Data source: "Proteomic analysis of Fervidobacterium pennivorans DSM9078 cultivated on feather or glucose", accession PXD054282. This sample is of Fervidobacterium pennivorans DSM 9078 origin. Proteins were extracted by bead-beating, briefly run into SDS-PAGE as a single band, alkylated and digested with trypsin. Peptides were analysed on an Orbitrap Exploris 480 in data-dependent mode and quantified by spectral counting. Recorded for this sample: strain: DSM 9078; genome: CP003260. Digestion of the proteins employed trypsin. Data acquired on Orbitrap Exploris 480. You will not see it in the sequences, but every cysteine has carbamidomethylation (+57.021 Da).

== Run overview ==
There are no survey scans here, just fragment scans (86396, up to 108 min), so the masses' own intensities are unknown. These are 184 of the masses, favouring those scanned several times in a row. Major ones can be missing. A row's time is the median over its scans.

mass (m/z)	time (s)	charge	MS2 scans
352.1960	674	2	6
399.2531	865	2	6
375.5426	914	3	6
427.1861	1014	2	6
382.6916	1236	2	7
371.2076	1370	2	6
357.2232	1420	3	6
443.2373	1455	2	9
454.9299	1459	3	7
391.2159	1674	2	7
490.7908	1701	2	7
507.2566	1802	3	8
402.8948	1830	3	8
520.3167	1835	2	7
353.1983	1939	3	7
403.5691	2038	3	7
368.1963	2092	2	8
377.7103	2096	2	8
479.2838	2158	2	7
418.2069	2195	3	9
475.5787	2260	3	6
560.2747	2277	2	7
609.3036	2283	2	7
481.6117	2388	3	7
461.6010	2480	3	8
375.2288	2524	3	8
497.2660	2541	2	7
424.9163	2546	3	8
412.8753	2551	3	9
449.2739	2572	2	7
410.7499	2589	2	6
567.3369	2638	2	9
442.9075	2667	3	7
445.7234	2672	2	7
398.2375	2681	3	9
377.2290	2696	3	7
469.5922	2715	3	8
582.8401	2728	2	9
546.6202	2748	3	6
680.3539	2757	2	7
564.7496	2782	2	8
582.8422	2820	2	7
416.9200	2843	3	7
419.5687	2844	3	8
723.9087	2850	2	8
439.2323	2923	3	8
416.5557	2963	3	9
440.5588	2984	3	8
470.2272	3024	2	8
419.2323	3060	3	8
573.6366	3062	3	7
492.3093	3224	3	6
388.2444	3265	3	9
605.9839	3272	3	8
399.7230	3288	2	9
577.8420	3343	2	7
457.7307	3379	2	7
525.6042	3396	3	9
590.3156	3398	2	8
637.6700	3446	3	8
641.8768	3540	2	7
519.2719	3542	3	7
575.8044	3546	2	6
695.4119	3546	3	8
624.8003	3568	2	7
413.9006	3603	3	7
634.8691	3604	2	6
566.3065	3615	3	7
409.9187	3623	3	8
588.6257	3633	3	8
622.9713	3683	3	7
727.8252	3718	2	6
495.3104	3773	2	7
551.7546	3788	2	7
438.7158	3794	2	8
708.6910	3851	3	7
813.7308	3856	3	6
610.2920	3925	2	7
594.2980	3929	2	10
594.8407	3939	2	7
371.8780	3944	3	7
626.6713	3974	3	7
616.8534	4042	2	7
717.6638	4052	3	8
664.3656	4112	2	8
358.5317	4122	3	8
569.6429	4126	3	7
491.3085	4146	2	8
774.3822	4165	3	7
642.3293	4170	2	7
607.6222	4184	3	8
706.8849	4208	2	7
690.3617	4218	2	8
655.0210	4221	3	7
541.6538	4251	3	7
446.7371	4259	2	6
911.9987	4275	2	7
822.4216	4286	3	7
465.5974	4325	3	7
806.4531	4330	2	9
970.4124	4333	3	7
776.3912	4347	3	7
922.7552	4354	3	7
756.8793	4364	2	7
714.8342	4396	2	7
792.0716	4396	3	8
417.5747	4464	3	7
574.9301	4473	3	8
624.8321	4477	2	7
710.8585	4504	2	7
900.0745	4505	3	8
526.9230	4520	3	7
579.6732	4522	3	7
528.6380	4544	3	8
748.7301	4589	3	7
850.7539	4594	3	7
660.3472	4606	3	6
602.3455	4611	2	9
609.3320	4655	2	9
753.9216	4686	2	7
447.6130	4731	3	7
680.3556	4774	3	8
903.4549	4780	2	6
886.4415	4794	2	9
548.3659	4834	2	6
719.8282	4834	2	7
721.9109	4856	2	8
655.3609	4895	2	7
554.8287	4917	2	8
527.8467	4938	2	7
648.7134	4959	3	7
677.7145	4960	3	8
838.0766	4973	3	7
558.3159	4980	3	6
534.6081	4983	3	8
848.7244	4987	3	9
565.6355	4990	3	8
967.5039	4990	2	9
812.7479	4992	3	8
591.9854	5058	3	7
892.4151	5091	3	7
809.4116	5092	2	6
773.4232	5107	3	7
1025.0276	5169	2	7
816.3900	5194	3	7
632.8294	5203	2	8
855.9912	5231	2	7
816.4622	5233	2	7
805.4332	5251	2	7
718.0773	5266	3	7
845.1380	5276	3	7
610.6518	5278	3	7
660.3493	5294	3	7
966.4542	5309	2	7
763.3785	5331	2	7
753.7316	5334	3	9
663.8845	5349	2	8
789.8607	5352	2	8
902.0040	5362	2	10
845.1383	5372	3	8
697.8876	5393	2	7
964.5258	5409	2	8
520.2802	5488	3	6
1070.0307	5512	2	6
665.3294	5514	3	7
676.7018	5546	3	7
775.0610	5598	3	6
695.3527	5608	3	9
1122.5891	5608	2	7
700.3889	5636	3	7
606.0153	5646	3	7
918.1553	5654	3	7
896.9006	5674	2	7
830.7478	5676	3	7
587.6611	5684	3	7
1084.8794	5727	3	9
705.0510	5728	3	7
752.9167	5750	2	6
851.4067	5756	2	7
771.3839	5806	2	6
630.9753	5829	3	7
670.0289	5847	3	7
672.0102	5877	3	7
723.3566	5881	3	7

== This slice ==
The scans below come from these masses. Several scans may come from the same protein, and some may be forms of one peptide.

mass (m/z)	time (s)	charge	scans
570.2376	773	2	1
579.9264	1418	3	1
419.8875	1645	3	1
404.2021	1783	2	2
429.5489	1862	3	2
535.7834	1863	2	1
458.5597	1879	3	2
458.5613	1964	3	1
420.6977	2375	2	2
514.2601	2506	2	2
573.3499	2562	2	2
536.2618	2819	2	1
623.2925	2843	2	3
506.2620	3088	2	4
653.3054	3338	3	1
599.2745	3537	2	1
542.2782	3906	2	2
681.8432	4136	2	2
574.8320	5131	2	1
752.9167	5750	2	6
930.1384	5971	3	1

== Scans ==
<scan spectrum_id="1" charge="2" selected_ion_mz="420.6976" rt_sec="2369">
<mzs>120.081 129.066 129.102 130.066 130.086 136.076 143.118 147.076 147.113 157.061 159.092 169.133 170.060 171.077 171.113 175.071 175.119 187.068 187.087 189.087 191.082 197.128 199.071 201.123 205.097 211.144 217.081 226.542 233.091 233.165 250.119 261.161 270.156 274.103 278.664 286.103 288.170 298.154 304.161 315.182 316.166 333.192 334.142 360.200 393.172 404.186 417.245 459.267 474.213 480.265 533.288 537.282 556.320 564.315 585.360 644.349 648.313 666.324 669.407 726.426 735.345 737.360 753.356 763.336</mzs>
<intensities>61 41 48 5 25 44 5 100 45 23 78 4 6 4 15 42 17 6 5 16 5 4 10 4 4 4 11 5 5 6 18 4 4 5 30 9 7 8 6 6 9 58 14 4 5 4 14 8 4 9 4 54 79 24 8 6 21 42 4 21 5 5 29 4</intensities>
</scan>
What it could be:
  SSEGFWK	near certain, 99%
Source protein: Glutamine synthetase, type I (Ferpe_1870, H9UEH6)
Peak identities: 120.081 [imm F] | 129.102 [y1-H2O+] | 130.086 [y1-NH3+] | 147.076 [a2+] | 147.113 [y1+] | 157.061 [b2-H2O+] | 159.092 [imm W] | 175.071 [b2+] | 189.087 [int. SE-CO] | 199.071 [int. SE-H2O] | 205.097 [int. GF] | 217.081 [int. SE] | 274.103 [int. SEG] | 286.103 [b3-H2O+] | 315.182 [y2-H2O+] | 316.166 [y2-NH3+] | 333.192 [y2+] | 334.142 [int. EGF] | 480.265 [y3+] | 537.282 [y4+] | 648.313 [y5-H2O+] | 666.324 [y5+] | 735.345 [y6-H2O+] | 753.356 [y6+]

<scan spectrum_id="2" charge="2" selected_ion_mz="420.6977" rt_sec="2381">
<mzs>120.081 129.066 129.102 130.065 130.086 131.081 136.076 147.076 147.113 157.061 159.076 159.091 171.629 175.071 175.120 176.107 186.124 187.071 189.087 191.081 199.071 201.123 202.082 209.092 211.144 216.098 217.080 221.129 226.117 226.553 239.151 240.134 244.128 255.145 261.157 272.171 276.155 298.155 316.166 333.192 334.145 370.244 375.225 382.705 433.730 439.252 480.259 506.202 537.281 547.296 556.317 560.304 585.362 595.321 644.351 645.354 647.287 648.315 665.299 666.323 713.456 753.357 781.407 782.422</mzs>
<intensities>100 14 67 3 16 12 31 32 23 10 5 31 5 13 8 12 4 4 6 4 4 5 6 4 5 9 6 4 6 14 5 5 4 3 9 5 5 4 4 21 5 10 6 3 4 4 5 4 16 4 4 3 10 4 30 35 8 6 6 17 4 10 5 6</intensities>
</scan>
The same precursor as scan 1 and at about the same time. Recurring here: scan 1's b2+, y1+, y2+, y3+, y4+, y5+ and y6+.
What it could be:
  SSEGFWK	near certain, 99%
Source protein: Glutamine synthetase, type I (Ferpe_1870, H9UEH6)
Peak identities: 120.081 [imm F] | 129.102 [y1-H2O+] | 130.086 [y1-NH3+] | 147.076 [a2+] | 147.113 [y1+] | 157.061 [b2-H2O+] | 159.076 [int. EG-CO] | 159.091 [imm W] | 175.071 [b2+] | 187.071 [int. EG] | 189.087 [int. SE-CO] | 199.071 [int. SE-H2O] | 217.080 [int. SE] | 316.166 [y2-NH3+] | 333.192 [y2+] | 480.259 [y3+] | 537.281 [y4+] | 648.315 [y5-H2O+] | 666.323 [y5+] | 753.357 [y6+]

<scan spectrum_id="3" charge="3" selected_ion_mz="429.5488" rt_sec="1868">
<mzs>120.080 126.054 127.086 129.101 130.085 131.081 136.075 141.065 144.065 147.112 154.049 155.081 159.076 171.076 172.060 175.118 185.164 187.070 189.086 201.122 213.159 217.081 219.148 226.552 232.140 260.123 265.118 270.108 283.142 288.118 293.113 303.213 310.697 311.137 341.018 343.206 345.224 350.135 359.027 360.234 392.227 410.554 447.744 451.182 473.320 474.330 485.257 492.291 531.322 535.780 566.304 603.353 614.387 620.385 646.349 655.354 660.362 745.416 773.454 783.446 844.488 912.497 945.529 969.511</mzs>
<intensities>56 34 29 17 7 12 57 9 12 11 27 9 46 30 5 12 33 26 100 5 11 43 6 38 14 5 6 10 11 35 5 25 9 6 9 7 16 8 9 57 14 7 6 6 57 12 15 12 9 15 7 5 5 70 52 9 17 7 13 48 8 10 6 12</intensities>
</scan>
What it could be:
  SETGEYFIGRK	near certain, 99%
Source protein: Glutamine synthetase, type I (Ferpe_1870, H9UEH6)
Peak identities: 120.080 [imm F] | 129.101 [y1-H2O+] | 130.085 [y1-NH3+] | 131.081 [int. TG-CO] | 136.075 [imm Y] | 141.065 [int. TG-H2O] | 147.112 [y1+] | 159.076 [int. TG] | 187.070 [int. GE] | 189.086 [a2+] | 217.081 [b2+] | 265.118 [int. EY-CO] | 270.108 [int. ETG-H2O] | 283.142 [int. YF-CO] | 288.118 [int. ETG] | 293.113 [int. EY] | 303.213 [y2+] | 310.697 [y5++] | 311.137 [int. YF] | 343.206 [y3-NH3+] | 350.135 [int. GEY] | 360.234 [y3+] | 392.227 [y6++] | 447.744 [y7-H2O++] | 451.182 [int. TGEY] | 473.320 [y4+] | 485.257 [y8++] | 535.780 [y9++] | 603.353 [y5-NH3+] | 620.385 [y5+] | 783.446 [y6+] | 912.497 [y7+] | 969.511 [y8+]

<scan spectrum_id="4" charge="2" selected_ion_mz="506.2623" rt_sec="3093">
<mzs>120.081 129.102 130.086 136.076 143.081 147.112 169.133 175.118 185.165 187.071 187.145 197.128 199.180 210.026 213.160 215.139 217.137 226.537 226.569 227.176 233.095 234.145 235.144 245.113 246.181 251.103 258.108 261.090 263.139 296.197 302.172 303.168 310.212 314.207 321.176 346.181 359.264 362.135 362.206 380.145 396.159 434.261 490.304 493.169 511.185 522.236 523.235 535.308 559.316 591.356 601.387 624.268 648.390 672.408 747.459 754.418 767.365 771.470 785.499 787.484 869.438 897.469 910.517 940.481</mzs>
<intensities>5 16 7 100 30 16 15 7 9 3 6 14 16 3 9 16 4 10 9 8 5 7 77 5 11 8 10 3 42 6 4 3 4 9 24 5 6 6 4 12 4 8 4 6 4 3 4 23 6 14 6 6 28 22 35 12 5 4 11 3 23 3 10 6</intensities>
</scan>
What it could be:
  AADYTMLVK	near certain, 99%
Source protein: Glutamine synthetase, type I (Ferpe_1870, H9UEH6)
Peak identities: 129.102 [y1-H2O+] | 130.086 [y1-NH3+] | 136.076 [imm Y] | 143.081 [b2+] | 147.112 [y1+] | 246.181 [y2+] | 258.108 [b3+] | 346.181 [int. TML] | 359.264 [y3+] | 362.135 [int. DYT-H2O] | 380.145 [int. DYT] | 396.159 [int. YTM] | 490.304 [y4+] | 511.185 [int. DYTM] | 591.356 [y5+] | 754.418 [y6+] | 869.438 [y7+] | 940.481 [y8+]
Apparently also in the isolation window: VYVITISSK, 2+, precursor 505.30. Ions: 234.145 [y2+] | 263.139 [b2+] | 321.176 [y3+] | 362.206 [b3+] | 434.261 [y4+] | 535.308 [y5+] | 648.390 [y6+] | 747.459 [y7+] | 910.517 [y8+]

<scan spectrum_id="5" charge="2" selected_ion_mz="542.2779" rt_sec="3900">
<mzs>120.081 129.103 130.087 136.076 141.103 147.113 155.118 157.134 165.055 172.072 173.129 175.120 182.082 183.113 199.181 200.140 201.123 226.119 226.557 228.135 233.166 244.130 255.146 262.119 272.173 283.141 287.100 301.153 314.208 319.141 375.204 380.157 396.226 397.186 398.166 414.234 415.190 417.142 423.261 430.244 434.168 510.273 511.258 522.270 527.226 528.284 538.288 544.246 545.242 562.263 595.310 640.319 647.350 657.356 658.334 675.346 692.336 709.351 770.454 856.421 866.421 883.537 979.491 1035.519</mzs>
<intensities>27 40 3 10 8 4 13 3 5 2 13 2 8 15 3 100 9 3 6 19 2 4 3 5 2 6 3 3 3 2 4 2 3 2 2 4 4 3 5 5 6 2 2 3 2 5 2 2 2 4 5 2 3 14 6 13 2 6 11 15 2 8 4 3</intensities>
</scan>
What it could be:
  NIFNGDKLY	near certain, 99%
Source protein: Glutamine synthetase, type I (Ferpe_1870, H9UEH6)
Peak identities: 120.081 [imm F] | 136.076 [imm Y] | 172.072 [int. NG] | 182.082 [y1+] | 200.140 [a2+] | 228.135 [b2+] | 244.130 [int. DK] | 262.119 [int. FN] | 287.100 [int. NGD] | 301.153 [int. GDK] | 319.141 [int. FNG] | 375.204 [b3+] | 414.234 [int. GDKL] | 423.261 [y3+] | 434.168 [int. FNGD] | 538.288 [y4+] | 595.310 [y5+] | 709.351 [y6+] | 856.421 [y7+]

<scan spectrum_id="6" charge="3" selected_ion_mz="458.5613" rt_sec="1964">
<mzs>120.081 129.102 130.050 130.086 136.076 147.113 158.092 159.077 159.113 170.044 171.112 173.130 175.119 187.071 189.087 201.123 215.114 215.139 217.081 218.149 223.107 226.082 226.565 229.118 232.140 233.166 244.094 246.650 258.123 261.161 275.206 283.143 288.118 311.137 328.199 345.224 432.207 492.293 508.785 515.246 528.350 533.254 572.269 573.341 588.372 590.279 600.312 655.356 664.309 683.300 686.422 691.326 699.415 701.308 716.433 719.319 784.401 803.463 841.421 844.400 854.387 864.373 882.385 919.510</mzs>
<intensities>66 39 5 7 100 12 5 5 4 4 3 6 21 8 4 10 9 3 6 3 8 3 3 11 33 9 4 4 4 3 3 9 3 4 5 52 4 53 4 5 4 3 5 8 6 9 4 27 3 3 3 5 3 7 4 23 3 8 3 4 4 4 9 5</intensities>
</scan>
What it could be:
  KSSETGEYFIGR	near certain, 99%
Source protein: Glutamine synthetase, type I (Ferpe_1870, H9UEH6)
Peak identities: 120.081 [imm F] | 136.076 [imm Y] | 158.092 [y1-NH3+] | 159.077 [int. TG] | 171.112 [int. IG] | 175.119 [y1+] | 187.071 [int. GE] | 189.087 [int. SE-CO] | 215.114 [y2-NH3+] | 217.081 [int. SE] | 232.140 [y2+] | 233.166 [int. FI-CO] | 246.650 [y4++] | 258.123 [b5-H2O++] | 261.161 [int. FI] | 283.143 [int. YF-CO] | 288.118 [int. ETG] | 311.137 [int. YF] | 328.199 [y3-NH3+] | 345.224 [y3+] | 432.207 [b4+] | 492.293 [y4+] | 515.246 [b5-H2O+] | 533.254 [b5+] | 572.269 [b6-H2O+] | 590.279 [b6+] | 655.356 [y5+] | 691.326 [a7+] | 701.308 [b7-H2O+] | 719.319 [b7+] | 784.401 [y6+] | 841.421 [y7+] | 854.387 [a8+] | 864.373 [b8-H2O+] | 882.385 [b8+]

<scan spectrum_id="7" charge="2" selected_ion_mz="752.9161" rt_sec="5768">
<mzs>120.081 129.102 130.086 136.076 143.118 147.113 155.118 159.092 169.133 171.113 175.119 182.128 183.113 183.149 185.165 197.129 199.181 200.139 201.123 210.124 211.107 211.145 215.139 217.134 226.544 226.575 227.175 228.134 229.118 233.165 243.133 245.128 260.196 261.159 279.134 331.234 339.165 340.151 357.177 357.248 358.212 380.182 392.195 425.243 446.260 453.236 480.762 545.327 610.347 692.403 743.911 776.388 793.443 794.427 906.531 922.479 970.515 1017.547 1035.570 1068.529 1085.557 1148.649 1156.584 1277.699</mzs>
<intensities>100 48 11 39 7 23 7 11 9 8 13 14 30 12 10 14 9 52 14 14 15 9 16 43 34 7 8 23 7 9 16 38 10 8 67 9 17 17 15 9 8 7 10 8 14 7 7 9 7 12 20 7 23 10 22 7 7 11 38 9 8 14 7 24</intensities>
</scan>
What it could be:
  QVEIELTFVDALK	near certain, 99%
Source protein: Glutamine synthetase, type I (Ferpe_1870, H9UEH6)
Peak identities: 120.081 [imm F] | 129.102 [y1-H2O+] | 130.086 [y1-NH3+] | 147.113 [y1+] | 197.129 [int. LT-H2O] | 200.139 [a2+] | 201.123 [int. VE-CO] | 210.124 [b2-H2O+] | 211.107 [b2-NH3+] | 215.139 [int. LT] | 228.134 [b2+] | 229.118 [int. VE] | 243.133 [int. EI] | 260.196 [y2+] | 331.234 [y3+] | 339.165 [b3-H2O+] | 340.151 [b3-NH3+] | 357.177 [b3+] | 446.260 [y4+] | 453.236 [b4-NH3+] | 545.327 [y5+] | 692.403 [y6+] | 743.911 [prec-H2O++] | 793.443 [y7+] | 906.531 [y8+] | 1035.570 [y9+] | 1148.649 [y10+] | 1156.584 [b10-H2O+] | 1277.699 [y11+]

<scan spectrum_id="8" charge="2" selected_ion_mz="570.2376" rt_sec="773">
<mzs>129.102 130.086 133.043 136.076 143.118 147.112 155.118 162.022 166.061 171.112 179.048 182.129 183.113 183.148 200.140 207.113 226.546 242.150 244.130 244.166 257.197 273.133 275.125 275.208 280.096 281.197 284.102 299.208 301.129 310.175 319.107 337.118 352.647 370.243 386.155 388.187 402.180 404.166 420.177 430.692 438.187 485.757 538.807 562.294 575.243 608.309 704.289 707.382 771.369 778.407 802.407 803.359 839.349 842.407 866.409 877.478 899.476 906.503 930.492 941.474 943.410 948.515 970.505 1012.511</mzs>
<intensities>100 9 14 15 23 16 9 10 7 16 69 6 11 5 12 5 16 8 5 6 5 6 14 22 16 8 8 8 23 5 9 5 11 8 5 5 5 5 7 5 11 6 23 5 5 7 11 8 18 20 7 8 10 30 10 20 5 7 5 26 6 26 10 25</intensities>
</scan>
What it could be:
  YHHHEVGTC	near certain, 99%
Source protein: Glutamine synthetase, type I (Ferpe_1870, H9UEH6)
Peak identities: 133.043 [imm C(cam)] | 136.076 [imm Y] | 179.048 [y1+] | 273.133 [a2+] | 280.096 [y2+] | 301.129 [b2+] | 319.107 [y3-H2O+] | 337.118 [y3+] | 352.647 [b5++] | 386.155 [int. HHE-H2O] | 402.180 [b6++] | 404.166 [int. HHE] | 420.177 [y7++] | 430.692 [b7++] | 438.187 [b3+] | 575.243 [b4+] | 704.289 [b5+] | 803.359 [b6+] | 839.349 [y7+] | 943.410 [b8-H2O+]

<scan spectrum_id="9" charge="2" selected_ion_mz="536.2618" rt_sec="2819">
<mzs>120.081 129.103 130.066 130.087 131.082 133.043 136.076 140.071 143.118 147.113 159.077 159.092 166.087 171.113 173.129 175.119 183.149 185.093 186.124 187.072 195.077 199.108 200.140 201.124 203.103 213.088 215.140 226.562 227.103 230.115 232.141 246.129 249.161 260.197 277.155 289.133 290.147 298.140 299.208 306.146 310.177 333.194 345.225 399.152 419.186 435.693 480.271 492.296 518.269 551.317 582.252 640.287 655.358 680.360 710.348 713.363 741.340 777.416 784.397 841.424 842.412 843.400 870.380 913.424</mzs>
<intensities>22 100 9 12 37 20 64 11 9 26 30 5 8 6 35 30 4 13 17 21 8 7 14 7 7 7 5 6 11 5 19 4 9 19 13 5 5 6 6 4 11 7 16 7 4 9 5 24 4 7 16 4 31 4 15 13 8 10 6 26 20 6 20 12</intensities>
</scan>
Against scan 6, this peptide measures about 302.15 Da lighter. Recurring here: scan 6's y1+, y2+, y3+, y4+, y5+, y6+ and y7+.
What it could be:
  ETGEYFIGR	very likely, 90%
Source protein: Glutamine synthetase, type I (Ferpe_1870, H9UEH6)
Peak identities: 120.081 [imm F] | 136.076 [imm Y] | 175.119 [y1+] | 203.103 [a2+] | 213.088 [b2-H2O+] | 232.141 [y2+] | 345.225 [y3+] | 399.152 [b4-H2O+] | 492.296 [y4+] | 655.358 [y5+] | 784.397 [y6+] | 841.424 [y7+]

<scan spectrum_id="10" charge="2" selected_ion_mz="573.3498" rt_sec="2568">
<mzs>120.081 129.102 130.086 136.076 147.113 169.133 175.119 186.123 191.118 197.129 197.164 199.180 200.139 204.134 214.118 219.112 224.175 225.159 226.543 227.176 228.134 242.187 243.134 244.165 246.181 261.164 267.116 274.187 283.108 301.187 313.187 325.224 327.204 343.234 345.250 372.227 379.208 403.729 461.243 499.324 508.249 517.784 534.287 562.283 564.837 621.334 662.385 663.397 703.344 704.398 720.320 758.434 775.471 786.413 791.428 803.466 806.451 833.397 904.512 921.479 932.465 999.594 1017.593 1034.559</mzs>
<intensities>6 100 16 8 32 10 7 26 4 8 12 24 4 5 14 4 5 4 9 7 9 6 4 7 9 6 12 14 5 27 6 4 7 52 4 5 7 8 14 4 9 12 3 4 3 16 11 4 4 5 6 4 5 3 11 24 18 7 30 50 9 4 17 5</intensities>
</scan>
What it could be:
  KLLEYGVPVK	near certain, 99%
Source protein: Glutamine synthetase, type I (Ferpe_1870, H9UEH6)
Peak identities: 129.102 [y1-H2O+] | 130.086 [y1-NH3+] | 136.076 [imm Y] | 147.113 [y1+] | 224.175 [b2-H2O+] | 225.159 [b2-NH3+] | 242.187 [b2+] | 246.181 [y2+] | 325.224 [y3-H2O+] | 343.234 [y3+] | 499.324 [y5+] | 564.837 [prec-NH3++] | 662.385 [y6+] | 704.398 [b6+] | 775.471 [a7+] | 791.428 [y7+] | 803.466 [b7+] | 904.512 [y8+] | 999.594 [b9+] | 1017.593 [y9+]
Apparently also in the isolation window: NVVLGCMQPK, 2+, precursor 573.29. Ions: 214.118 [b2+] | 244.165 [y2+] | 313.187 [b3+] | 372.227 [y3+] | 720.320 [y6+] | 833.397 [y7+] | 932.465 [y8+]

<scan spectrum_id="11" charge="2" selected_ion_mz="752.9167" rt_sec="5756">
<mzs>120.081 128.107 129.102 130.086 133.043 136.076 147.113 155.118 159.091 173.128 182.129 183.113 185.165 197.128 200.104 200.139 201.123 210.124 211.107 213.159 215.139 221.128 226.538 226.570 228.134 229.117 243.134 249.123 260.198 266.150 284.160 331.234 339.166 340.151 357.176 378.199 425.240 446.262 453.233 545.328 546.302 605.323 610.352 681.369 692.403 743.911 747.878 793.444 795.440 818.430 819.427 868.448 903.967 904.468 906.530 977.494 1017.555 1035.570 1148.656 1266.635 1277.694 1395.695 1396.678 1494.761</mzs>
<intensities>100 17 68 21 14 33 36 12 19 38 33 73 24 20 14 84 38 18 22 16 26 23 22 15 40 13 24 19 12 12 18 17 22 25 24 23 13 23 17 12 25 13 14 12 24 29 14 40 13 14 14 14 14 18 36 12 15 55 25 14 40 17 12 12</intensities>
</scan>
The same precursor as scan 7 and at about the same time. Shared peaks include that scan's y4+, y5+, y6+, y7+, y8+, y9+, y10+ and y11+.
What it could be:
  QVEIELTFVDALK	near certain, 99%
Source protein: Glutamine synthetase, type I (Ferpe_1870, H9UEH6)
Peak identities: 120.081 [imm F] | 129.102 [y1-H2O+] | 130.086 [y1-NH3+] | 147.113 [y1+] | 197.128 [int. LT-H2O] | 200.139 [a2+] | 201.123 [int. VE-CO] | 210.124 [b2-H2O+] | 211.107 [b2-NH3+] | 215.139 [int. LT] | 221.128 [int. TF-CO] | 228.134 [b2+] | 229.117 [int. VE] | 243.134 [int. EI] | 249.123 [int. TF] | 260.198 [y2+] | 331.234 [y3+] | 339.166 [b3-H2O+] | 340.151 [b3-NH3+] | 357.176 [b3+] | 446.262 [y4+] | 453.233 [b4-NH3+] | 545.328 [y5+] | 692.403 [y6+] | 743.911 [prec-H2O++] | 793.444 [y7+] | 906.530 [y8+] | 1017.555 [y9-H2O+] | 1035.570 [y9+] | 1148.656 [y10+] | 1277.694 [y11+]

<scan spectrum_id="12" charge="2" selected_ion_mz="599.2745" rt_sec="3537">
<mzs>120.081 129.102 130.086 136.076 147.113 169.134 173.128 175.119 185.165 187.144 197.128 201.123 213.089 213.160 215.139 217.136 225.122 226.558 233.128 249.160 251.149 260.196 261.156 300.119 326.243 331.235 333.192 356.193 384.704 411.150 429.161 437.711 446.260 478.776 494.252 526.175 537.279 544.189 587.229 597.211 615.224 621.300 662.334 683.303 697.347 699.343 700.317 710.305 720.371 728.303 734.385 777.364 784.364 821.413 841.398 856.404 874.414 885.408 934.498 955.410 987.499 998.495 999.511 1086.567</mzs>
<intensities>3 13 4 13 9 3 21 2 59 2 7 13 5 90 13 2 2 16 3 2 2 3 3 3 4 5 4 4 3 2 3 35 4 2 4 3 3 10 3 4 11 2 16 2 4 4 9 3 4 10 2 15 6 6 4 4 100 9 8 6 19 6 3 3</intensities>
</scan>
Compared with scan 2, the neutral mass is about 357.15 Da heavier. Shared peaks include that scan's y1+, y2+ and y4+.
What it could be:
  EIDSSEGFWK	likely, 75%
Source protein: Glutamine synthetase, type I (Ferpe_1870, H9UEH6), if the peptide is right
Peak identities: 120.081 [imm F] | 129.102 [y1-H2O+] | 130.086 [y1-NH3+] | 147.113 [y1+] | 215.139 [a2+] | 225.122 [b2-H2O+] | 333.192 [y2+] | 537.279 [y4+] | 955.410 [y8+]

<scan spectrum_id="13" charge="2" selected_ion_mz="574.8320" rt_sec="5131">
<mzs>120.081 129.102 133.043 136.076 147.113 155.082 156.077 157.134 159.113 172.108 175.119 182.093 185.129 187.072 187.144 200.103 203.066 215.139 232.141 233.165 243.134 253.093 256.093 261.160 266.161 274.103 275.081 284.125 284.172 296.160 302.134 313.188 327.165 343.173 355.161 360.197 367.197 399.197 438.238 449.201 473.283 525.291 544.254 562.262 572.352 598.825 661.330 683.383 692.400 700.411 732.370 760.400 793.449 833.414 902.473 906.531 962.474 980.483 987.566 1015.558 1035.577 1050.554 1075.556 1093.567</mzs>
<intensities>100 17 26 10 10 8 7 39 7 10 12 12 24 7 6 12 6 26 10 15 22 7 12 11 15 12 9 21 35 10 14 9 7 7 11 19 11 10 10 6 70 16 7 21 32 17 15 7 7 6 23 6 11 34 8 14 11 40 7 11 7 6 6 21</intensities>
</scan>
Compared with scan 7, this peptide measures about 356.17 Da lighter. Shared peaks include scan 7's y1+, y6+, y7+, y8+ and y9+.
What it could be:
  IELTFVDALK	very likely, 85%
Source protein: Glutamine synthetase, type I (Ferpe_1870, H9UEH6)
Peak identities: 120.081 [imm F] | 129.102 [y1-H2O+] | 147.113 [y1+] | 215.139 [a2+] | 243.134 [b2+] | 692.400 [y6+] | 793.449 [y7+] | 906.531 [y8+] | 1035.577 [y9+]

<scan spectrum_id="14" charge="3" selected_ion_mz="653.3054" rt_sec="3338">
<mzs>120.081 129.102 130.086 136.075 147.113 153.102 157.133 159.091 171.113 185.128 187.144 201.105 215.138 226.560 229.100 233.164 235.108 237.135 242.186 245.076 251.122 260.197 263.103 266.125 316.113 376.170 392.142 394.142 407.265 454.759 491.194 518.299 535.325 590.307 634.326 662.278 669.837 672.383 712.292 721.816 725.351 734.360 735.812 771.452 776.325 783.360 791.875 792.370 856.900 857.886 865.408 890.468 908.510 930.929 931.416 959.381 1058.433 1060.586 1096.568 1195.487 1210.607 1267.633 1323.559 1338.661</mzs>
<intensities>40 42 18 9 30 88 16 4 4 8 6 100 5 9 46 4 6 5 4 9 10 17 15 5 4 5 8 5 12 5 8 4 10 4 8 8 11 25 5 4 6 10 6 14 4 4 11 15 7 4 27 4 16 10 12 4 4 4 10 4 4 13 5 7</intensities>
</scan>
What it could be:
  PMFDEAGNGMHVHQFLK	near certain, 99%
Source protein: Glutamine synthetase, type I (Ferpe_1870, H9UEH6)
Peak identities: 120.081 [imm F] | 129.102 [y1-H2O+] | 130.086 [y1-NH3+] | 147.113 [y1+] | 201.105 [a2+] | 229.100 [b2+] | 235.108 [int. FD-CO] | 237.135 [int. HV] | 242.186 [y2-H2O+] | 245.076 [int. DE] | 260.197 [y2+] | 263.103 [int. FD] | 266.125 [int. HQ] | 316.113 [int. DEA] | 376.170 [b3+] | 392.142 [int. FDE] | 394.142 [int. MFD] | 407.265 [y3+] | 454.759 [y7++] | 491.194 [b4+] | 518.299 [y4-NH3+] | 535.325 [y4+] | 634.326 [y11++] | 669.837 [y12++] | 672.383 [y5+] | 712.292 [b13++] | 725.351 [y13-H2O++] | 734.360 [y13++] | 771.452 [y6+] | 776.325 [b14++] | 783.360 [y14-NH3++] | 791.875 [y14++] | 792.370 [y14++ isotope] | 856.900 [y15-NH3++] | 865.408 [y15++] | 908.510 [y7+] | 930.929 [y16++] | 1096.568 [y9+] | 1210.607 [y10+] | 1267.633 [y11+] | 1338.661 [y12+]

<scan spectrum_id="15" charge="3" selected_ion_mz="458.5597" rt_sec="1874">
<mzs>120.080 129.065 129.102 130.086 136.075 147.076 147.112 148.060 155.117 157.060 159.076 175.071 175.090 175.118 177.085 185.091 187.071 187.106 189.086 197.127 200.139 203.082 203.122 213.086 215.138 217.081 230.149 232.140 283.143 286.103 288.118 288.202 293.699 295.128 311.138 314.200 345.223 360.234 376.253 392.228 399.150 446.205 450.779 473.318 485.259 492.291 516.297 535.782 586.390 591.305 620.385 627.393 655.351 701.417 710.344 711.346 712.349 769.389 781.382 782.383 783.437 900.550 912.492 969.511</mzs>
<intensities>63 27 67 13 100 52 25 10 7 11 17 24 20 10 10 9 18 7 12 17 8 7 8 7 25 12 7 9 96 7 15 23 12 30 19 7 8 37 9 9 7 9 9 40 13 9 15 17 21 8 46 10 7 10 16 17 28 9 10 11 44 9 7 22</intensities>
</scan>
Relative to scan 3, the neutral mass is about 87.03 Da heavier. The peaks in common include scan 3's y3+, y4+, y5+, y6++, y7+, y8+, y8++ and y9++.
What it could be:
  SSETGEYFIGRK	near certain, 99%
Source protein: Glutamine synthetase, type I (Ferpe_1870, H9UEH6)
Peak identities: 120.080 [imm F] | 129.102 [y1-H2O+] | 130.086 [y1-NH3+] | 136.075 [imm Y] | 147.076 [a2+] | 147.112 [y1+] | 157.060 [b2-H2O+] | 159.076 [int. TG] | 175.071 [b2+] | 187.071 [int. GE] | 189.086 [int. SE-CO] | 217.081 [int. SE] | 283.143 [int. YF-CO] | 286.103 [b3-H2O+] | 288.118 [int. ETG] | 311.138 [int. YF] | 360.234 [y3+] | 392.228 [y6++] | 473.318 [y4+] | 485.259 [y8++] | 535.782 [y9++] | 620.385 [y5+] | 912.492 [y7+] | 969.511 [y8+]

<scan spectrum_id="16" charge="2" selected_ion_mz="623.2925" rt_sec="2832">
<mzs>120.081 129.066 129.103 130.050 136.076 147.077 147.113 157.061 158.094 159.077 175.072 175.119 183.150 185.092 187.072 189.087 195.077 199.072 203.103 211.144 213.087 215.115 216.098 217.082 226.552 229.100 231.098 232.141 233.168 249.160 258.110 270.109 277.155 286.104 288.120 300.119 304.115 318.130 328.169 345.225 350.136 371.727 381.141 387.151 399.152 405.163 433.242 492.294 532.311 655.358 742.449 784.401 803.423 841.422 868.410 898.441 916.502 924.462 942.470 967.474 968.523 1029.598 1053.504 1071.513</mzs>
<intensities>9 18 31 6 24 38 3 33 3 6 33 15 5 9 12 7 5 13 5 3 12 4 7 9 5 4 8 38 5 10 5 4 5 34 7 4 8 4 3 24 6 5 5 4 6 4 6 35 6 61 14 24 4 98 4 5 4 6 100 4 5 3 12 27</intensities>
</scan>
Compared with scan 15, this peptide measures about 128.09 Da lighter. Recurring here: that scan's b2+. Moved by the same mass: that scan's y3+ to 232.141 (y2+ here), y4+ to 345.225 (y3+ here), y5+ to 492.294 (y4+ here), y7+ to 784.401 (y6+ here), y8+ to 841.422 (y7+ here).
What it could be:
  SSETGEYFIGR	near certain, 99%
Source protein: Glutamine synthetase, type I (Ferpe_1870, H9UEH6)
Peak identities: 120.081 [imm F] | 136.076 [imm Y] | 147.077 [a2+] | 157.061 [b2-H2O+] | 158.094 [y1-NH3+] | 159.077 [int. TG] | 175.072 [b2+] | 175.119 [y1+] | 187.072 [int. GE] | 189.087 [int. SE-CO] | 199.072 [int. SE-H2O] | 203.103 [int. ET-CO] | 213.087 [int. ET-H2O] | 215.115 [y2-NH3+] | 217.082 [int. SE] | 231.098 [int. ET] | 232.141 [y2+] | 270.109 [int. ETG-H2O] | 286.104 [b3-H2O+] | 288.120 [int. ETG] | 300.119 [int. SET-H2O] | 304.115 [b3+] | 318.130 [int. SET] | 345.225 [y3+] | 350.136 [int. GEY] | 387.151 [b4-H2O+] | 405.163 [b4+] | 492.294 [y4+] | 655.358 [y5+] | 784.401 [y6+] | 841.422 [y7+] | 924.462 [y8-H2O+] | 942.470 [y8+] | 1053.504 [y9-H2O+] | 1071.513 [y9+]

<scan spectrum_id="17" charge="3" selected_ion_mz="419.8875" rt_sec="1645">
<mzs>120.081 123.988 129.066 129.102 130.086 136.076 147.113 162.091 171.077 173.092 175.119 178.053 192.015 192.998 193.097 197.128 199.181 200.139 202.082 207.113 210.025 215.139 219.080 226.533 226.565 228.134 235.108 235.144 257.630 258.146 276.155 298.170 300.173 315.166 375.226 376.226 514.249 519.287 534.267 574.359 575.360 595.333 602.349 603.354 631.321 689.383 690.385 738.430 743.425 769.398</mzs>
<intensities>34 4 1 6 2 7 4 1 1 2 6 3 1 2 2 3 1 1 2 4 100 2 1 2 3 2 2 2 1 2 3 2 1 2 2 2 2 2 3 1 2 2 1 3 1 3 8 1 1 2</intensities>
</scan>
What it could be:
  GYHRIPPFDR	near certain, 99%
Source protein: Glutamine synthetase, type I (Ferpe_1870, H9UEH6)
Peak identities: 120.081 [imm F] | 136.076 [imm Y] | 175.119 [y1+] | 193.097 [a2+] | 257.630 [b4++] | 514.249 [b4+] | 519.287 [y8++] | 534.267 [y4+] | 631.321 [y5+]

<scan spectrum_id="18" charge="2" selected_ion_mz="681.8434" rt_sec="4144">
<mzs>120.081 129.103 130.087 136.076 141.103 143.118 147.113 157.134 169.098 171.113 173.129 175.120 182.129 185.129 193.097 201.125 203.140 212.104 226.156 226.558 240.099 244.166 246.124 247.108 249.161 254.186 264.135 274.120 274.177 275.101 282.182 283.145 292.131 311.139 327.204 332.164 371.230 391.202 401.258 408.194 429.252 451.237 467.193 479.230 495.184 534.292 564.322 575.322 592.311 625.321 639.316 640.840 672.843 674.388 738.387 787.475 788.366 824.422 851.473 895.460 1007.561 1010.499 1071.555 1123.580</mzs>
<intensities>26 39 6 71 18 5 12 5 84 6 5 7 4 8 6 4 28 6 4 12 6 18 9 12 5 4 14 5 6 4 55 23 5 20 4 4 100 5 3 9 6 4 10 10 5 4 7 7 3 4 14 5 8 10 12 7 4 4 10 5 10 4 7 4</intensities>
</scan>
What it could be:
  QYGYLVTFM[Oxidation]PK	near certain, 99%
Source protein: Glutamine synthetase, type I (Ferpe_1870, H9UEH6)
Peak identities: 120.081 [imm F] | 129.103 [y1-H2O+] | 130.087 [y1-NH3+] | 136.076 [imm Y] | 147.113 [y1+] | 226.156 [y2-H2O+] | 244.166 [y2+] | 264.135 [a2+] | 274.120 [b2-H2O+] | 275.101 [b2-NH3+] | 292.131 [b2+] | 327.204 [y3-CH4SO+] | 391.202 [y3+] | 495.184 [b4-NH3+] | 575.322 [y5-CH4SO+] | 639.316 [y5+] | 672.843 [prec-H2O++] | 674.388 [y6-CH4SO+] | 738.387 [y6+] | 787.475 [y7-CH4SO+] | 851.473 [y7+] | 1007.561 [y9-CH4SO+] | 1071.555 [y9+]

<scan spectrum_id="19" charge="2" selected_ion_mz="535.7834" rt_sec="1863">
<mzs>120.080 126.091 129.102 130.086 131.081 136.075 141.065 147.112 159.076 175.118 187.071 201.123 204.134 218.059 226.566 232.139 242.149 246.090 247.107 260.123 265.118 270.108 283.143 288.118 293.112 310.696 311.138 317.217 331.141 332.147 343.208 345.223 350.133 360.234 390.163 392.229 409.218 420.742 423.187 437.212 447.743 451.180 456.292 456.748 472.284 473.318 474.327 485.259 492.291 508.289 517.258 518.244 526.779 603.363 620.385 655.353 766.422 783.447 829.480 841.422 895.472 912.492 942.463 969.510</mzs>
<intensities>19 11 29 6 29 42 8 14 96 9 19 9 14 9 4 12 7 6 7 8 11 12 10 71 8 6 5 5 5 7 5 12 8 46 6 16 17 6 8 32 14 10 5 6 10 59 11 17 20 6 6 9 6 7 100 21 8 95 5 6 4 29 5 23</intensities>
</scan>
Compared with scan 3, this peptide measures about 216.07 Da lighter. Shared peaks include that scan's y4+, y5+, y5++, y6+, y6++, y7+, y8+ and y8++.
What it could be:
  TGEYFIGRK	near certain, 99%
Source protein: Glutamine synthetase, type I (Ferpe_1870, H9UEH6)
Peak identities: 120.080 [imm F] | 129.102 [y1-H2O+] | 130.086 [y1-NH3+] | 131.081 [a2+] | 136.075 [imm Y] | 141.065 [b2-H2O+] | 147.112 [y1+] | 159.076 [b2+] | 187.071 [int. GE] | 260.123 [a3+] | 265.118 [int. EY-CO] | 270.108 [b3-H2O+] | 283.143 [int. YF-CO] | 288.118 [b3+] | 293.112 [int. EY] | 310.696 [y5++] | 311.138 [int. YF] | 343.208 [y3-NH3+] | 350.133 [int. GEY] | 360.234 [y3+] | 392.229 [y6++] | 423.187 [a4+] | 447.743 [y7-H2O++] | 451.180 [b4+] | 456.292 [y4-NH3+] | 456.748 [y7++] | 473.318 [y4+] | 485.259 [y8++] | 526.779 [prec-H2O++] | 603.363 [y5-NH3+] | 620.385 [y5+] | 766.422 [y6-NH3+] | 783.447 [y6+] | 912.492 [y7+] | 969.510 [y8+]

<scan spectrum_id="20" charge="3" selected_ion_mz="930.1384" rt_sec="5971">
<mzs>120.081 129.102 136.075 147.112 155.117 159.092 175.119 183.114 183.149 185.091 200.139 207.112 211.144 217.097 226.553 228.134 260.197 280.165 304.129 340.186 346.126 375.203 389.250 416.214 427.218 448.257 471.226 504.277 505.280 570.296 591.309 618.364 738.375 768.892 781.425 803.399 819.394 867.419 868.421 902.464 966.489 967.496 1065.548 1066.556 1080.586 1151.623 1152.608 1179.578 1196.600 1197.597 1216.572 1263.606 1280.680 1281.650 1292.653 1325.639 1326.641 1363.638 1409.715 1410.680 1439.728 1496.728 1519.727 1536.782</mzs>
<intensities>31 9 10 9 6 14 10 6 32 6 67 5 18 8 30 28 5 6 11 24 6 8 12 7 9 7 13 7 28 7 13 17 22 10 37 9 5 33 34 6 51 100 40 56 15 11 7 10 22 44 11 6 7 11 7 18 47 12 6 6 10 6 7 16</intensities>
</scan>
What it could be:
  NIFNGDKLYNLSEEALWYIGGMLK	near certain, 99%
Source protein: Glutamine synthetase, type I (Ferpe_1870, H9UEH6)
Peak identities: 120.081 [imm F] | 129.102 [y1-H2O+] | 136.075 [imm Y] | 147.112 [y1+] | 159.092 [imm W] | 200.139 [a2+] | 228.134 [b2+] | 260.197 [y2+] | 346.126 [int. SEE] | 375.203 [b3+] | 448.257 [y4+] | 471.226 [b4-H2O+] | 505.280 [y5+] | 618.364 [y6+] | 781.425 [y7+] | 819.394 [b14++] | 902.464 [b8+] | 967.496 [y8+] | 1065.548 [b9+] | 1080.586 [y9+] | 1151.623 [y10+] | 1179.578 [b10+] | 1280.680 [y11+] | 1292.653 [b11+] | 1409.715 [y12+] | 1496.728 [y13+]
Apparently also in the isolation window: FSSPIEMVVEFSDTLR, 2+, precursor 928.96. Ions: 175.119 [y1+] | 389.250 [y3+] | 504.277 [y4+] | 591.309 [y5+] | 738.375 [y6+] | 867.419 [y7+] | 966.489 [y8+] | 1196.600 [y10+] | 1325.639 [y11+]

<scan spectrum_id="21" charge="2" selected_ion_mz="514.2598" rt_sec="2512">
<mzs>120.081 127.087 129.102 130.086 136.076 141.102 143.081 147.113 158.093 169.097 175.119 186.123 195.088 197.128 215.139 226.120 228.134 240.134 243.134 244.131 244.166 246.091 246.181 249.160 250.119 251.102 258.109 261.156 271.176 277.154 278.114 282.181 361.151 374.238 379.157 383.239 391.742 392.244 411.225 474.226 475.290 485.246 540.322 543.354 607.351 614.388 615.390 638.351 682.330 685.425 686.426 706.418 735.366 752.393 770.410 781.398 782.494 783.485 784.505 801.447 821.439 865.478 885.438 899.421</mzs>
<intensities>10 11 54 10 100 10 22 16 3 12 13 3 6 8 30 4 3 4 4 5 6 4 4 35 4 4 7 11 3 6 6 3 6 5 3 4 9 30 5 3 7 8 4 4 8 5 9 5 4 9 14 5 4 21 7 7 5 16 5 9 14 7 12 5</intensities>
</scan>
Relative to scan 4, the neutral mass is about 16.00 Da heavier. Shared peaks include scan 4's b2+, b3+, y1+ and y2+. Shifted by that mass: scan 4's y5+ to 607.351, y6+ to 770.410, y7+ to 885.438.
What it could be:
  AADYTM[Oxidation]LVK	near certain, 99%
Source protein: Glutamine synthetase, type I (Ferpe_1870, H9UEH6)
Peak identities: 129.102 [y1-H2O+] | 130.086 [y1-NH3+] | 136.076 [imm Y] | 143.081 [b2+] | 147.113 [y1+] | 246.181 [y2+] | 258.109 [b3+] | 607.351 [y5+] | 706.418 [y6-CH4SO+] | 752.393 [y6-H2O+] | 770.410 [y6+] | 821.439 [y7-CH4SO+] | 885.438 [y7+]
Apparently also in the isolation window: YLNYTLNK, 2+, precursor 514.77. Ions: 261.156 [y2+] | 277.154 [b2+] | 374.238 [y3+] | 475.290 [y4+] | 638.351 [y5+] | 865.478 [y7+]

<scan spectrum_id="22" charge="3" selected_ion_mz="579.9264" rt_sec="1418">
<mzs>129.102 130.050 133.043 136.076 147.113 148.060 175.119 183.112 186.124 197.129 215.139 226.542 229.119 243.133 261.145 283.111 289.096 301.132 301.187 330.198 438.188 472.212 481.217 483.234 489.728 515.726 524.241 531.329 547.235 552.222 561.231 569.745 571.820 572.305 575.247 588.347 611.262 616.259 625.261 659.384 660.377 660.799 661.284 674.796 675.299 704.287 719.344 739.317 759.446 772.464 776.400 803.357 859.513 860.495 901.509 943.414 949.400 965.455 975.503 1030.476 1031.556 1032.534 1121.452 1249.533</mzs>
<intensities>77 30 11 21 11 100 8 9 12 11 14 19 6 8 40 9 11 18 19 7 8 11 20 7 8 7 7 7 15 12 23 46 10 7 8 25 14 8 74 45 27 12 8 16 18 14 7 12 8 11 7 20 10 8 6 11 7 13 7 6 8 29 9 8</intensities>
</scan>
Relative to scan 8, the neutral mass is about 598.30 Da heavier. The peaks in common include that scan's b2+, b3+, b4+, b5+ and b6+.
What it could be:
  YHHHEVGTCQVEIE	near certain, 99%
Source protein: Glutamine synthetase, type I (Ferpe_1870, H9UEH6)
Peak identities: 130.050 [y1-H2O+] | 133.043 [imm C(cam)] | 136.076 [imm Y] | 148.060 [y1+] | 229.119 [int. EV] | 243.133 [y2-H2O+] | 261.145 [y2+] | 289.096 [int. CQ] | 301.132 [b2+] | 438.188 [b3+] | 472.212 [b8-H2O++] | 481.217 [b8++] | 552.222 [b9-H2O++] | 561.231 [b9++] | 575.247 [b4+] | 616.259 [b10-H2O++] | 625.261 [b10++] | 674.796 [b11++] | 675.299 [b11++ isotope] | 704.287 [b5+] | 739.317 [b12++] | 803.357 [b6+] | 943.414 [b8-H2O+] | 1121.452 [b9+]

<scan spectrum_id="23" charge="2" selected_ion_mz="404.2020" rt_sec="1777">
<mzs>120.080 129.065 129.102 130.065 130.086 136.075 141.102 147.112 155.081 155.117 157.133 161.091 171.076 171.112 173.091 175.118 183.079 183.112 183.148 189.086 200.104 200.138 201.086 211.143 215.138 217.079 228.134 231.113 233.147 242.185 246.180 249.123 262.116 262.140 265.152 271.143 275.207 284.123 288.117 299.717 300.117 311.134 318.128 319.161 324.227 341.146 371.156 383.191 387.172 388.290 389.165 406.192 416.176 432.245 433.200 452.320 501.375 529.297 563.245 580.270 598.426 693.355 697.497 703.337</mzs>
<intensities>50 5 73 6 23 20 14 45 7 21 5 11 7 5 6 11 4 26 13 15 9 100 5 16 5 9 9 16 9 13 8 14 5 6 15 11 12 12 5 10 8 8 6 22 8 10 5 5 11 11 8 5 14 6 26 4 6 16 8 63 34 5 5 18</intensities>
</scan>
Relative to scan 5, the neutral mass is about 276.15 Da lighter. Shared peaks include that scan's b2+. Shifted by that mass: scan 5's y3+ to 147.112 (y1+ here), y4+ to 262.140 (y2+ here), y5+ to 319.161 (y3+ here), y6+ to 433.200 (y4+ here), y7+ to 580.270 (y5+ here).
What it could be:
  NIFNGDK	near certain, 99%
Source protein: Glutamine synthetase, type I (Ferpe_1870, H9UEH6)
Peak identities: 120.080 [imm F] | 129.102 [y1-H2O+] | 130.086 [y1-NH3+] | 147.112 [y1+] | 200.138 [a2+] | 228.134 [b2+] | 262.140 [y2+] | 319.161 [y3+] | 416.176 [y4-NH3+] | 433.200 [y4+] | 563.245 [y5-NH3+] | 580.270 [y5+] | 693.355 [y6+]

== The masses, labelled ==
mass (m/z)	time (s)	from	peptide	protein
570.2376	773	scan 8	YHHHEVGTC	Glutamine synthetase, type I (H9UEH6)
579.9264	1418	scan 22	YHHHEVGTCQVEIE	Glutamine synthetase, type I (H9UEH6)
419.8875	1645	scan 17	GYHRIPPFDR	Glutamine synthetase, type I (H9UEH6)
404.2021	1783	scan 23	NIFNGDK	Glutamine synthetase, type I (H9UEH6)
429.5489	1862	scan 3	SETGEYFIGRK	Glutamine synthetase, type I (H9UEH6)
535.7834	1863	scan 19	TGEYFIGRK	Glutamine synthetase, type I (H9UEH6)
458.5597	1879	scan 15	SSETGEYFIGRK	Glutamine synthetase, type I (H9UEH6)
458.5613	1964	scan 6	KSSETGEYFIGR	Glutamine synthetase, type I (H9UEH6)
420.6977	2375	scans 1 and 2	SSEGFWK	Glutamine synthetase, type I (H9UEH6)
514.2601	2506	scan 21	AADYTM[Oxidation]LVK	Glutamine synthetase, type I (H9UEH6)
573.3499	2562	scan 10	KLLEYGVPVK	Glutamine synthetase, type I (H9UEH6)
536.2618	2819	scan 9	ETGEYFIGR	Glutamine synthetase, type I (H9UEH6)
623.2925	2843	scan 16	SSETGEYFIGR	Glutamine synthetase, type I (H9UEH6)
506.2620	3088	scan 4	AADYTMLVK	Glutamine synthetase, type I (H9UEH6)
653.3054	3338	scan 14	PMFDEAGNGMHVHQFLK	Glutamine synthetase, type I (H9UEH6)
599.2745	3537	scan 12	EIDSSEGFWK (uncertain)	Glutamine synthetase, type I (H9UEH6), if the peptide is right
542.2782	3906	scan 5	NIFNGDKLY	Glutamine synthetase, type I (H9UEH6)
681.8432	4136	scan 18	QYGYLVTFM[Oxidation]PK	Glutamine synthetase, type I (H9UEH6)
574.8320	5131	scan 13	IELTFVDALK	Glutamine synthetase, type I (H9UEH6)
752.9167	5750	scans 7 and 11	QVEIELTFVDALK	Glutamine synthetase, type I (H9UEH6)
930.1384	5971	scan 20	NIFNGDKLYNLSEEALWYIGGMLK	Glutamine synthetase, type I (H9UEH6)

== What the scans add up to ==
- Scans 1, 2, 3, 4, 5, 6, 7, 8, 9, 10, 11, 13, 14, 15, 16, 17, 18, 19, 20, 21, 22 and 23: 19 peptides of Glutamine synthetase, type I (Ferpe_1870, H9UEH6). These scans cover residues 151-169, 171-180, 191-231, 240-267 and 272-295 of its 456 residues. Scan 12 may belong here too.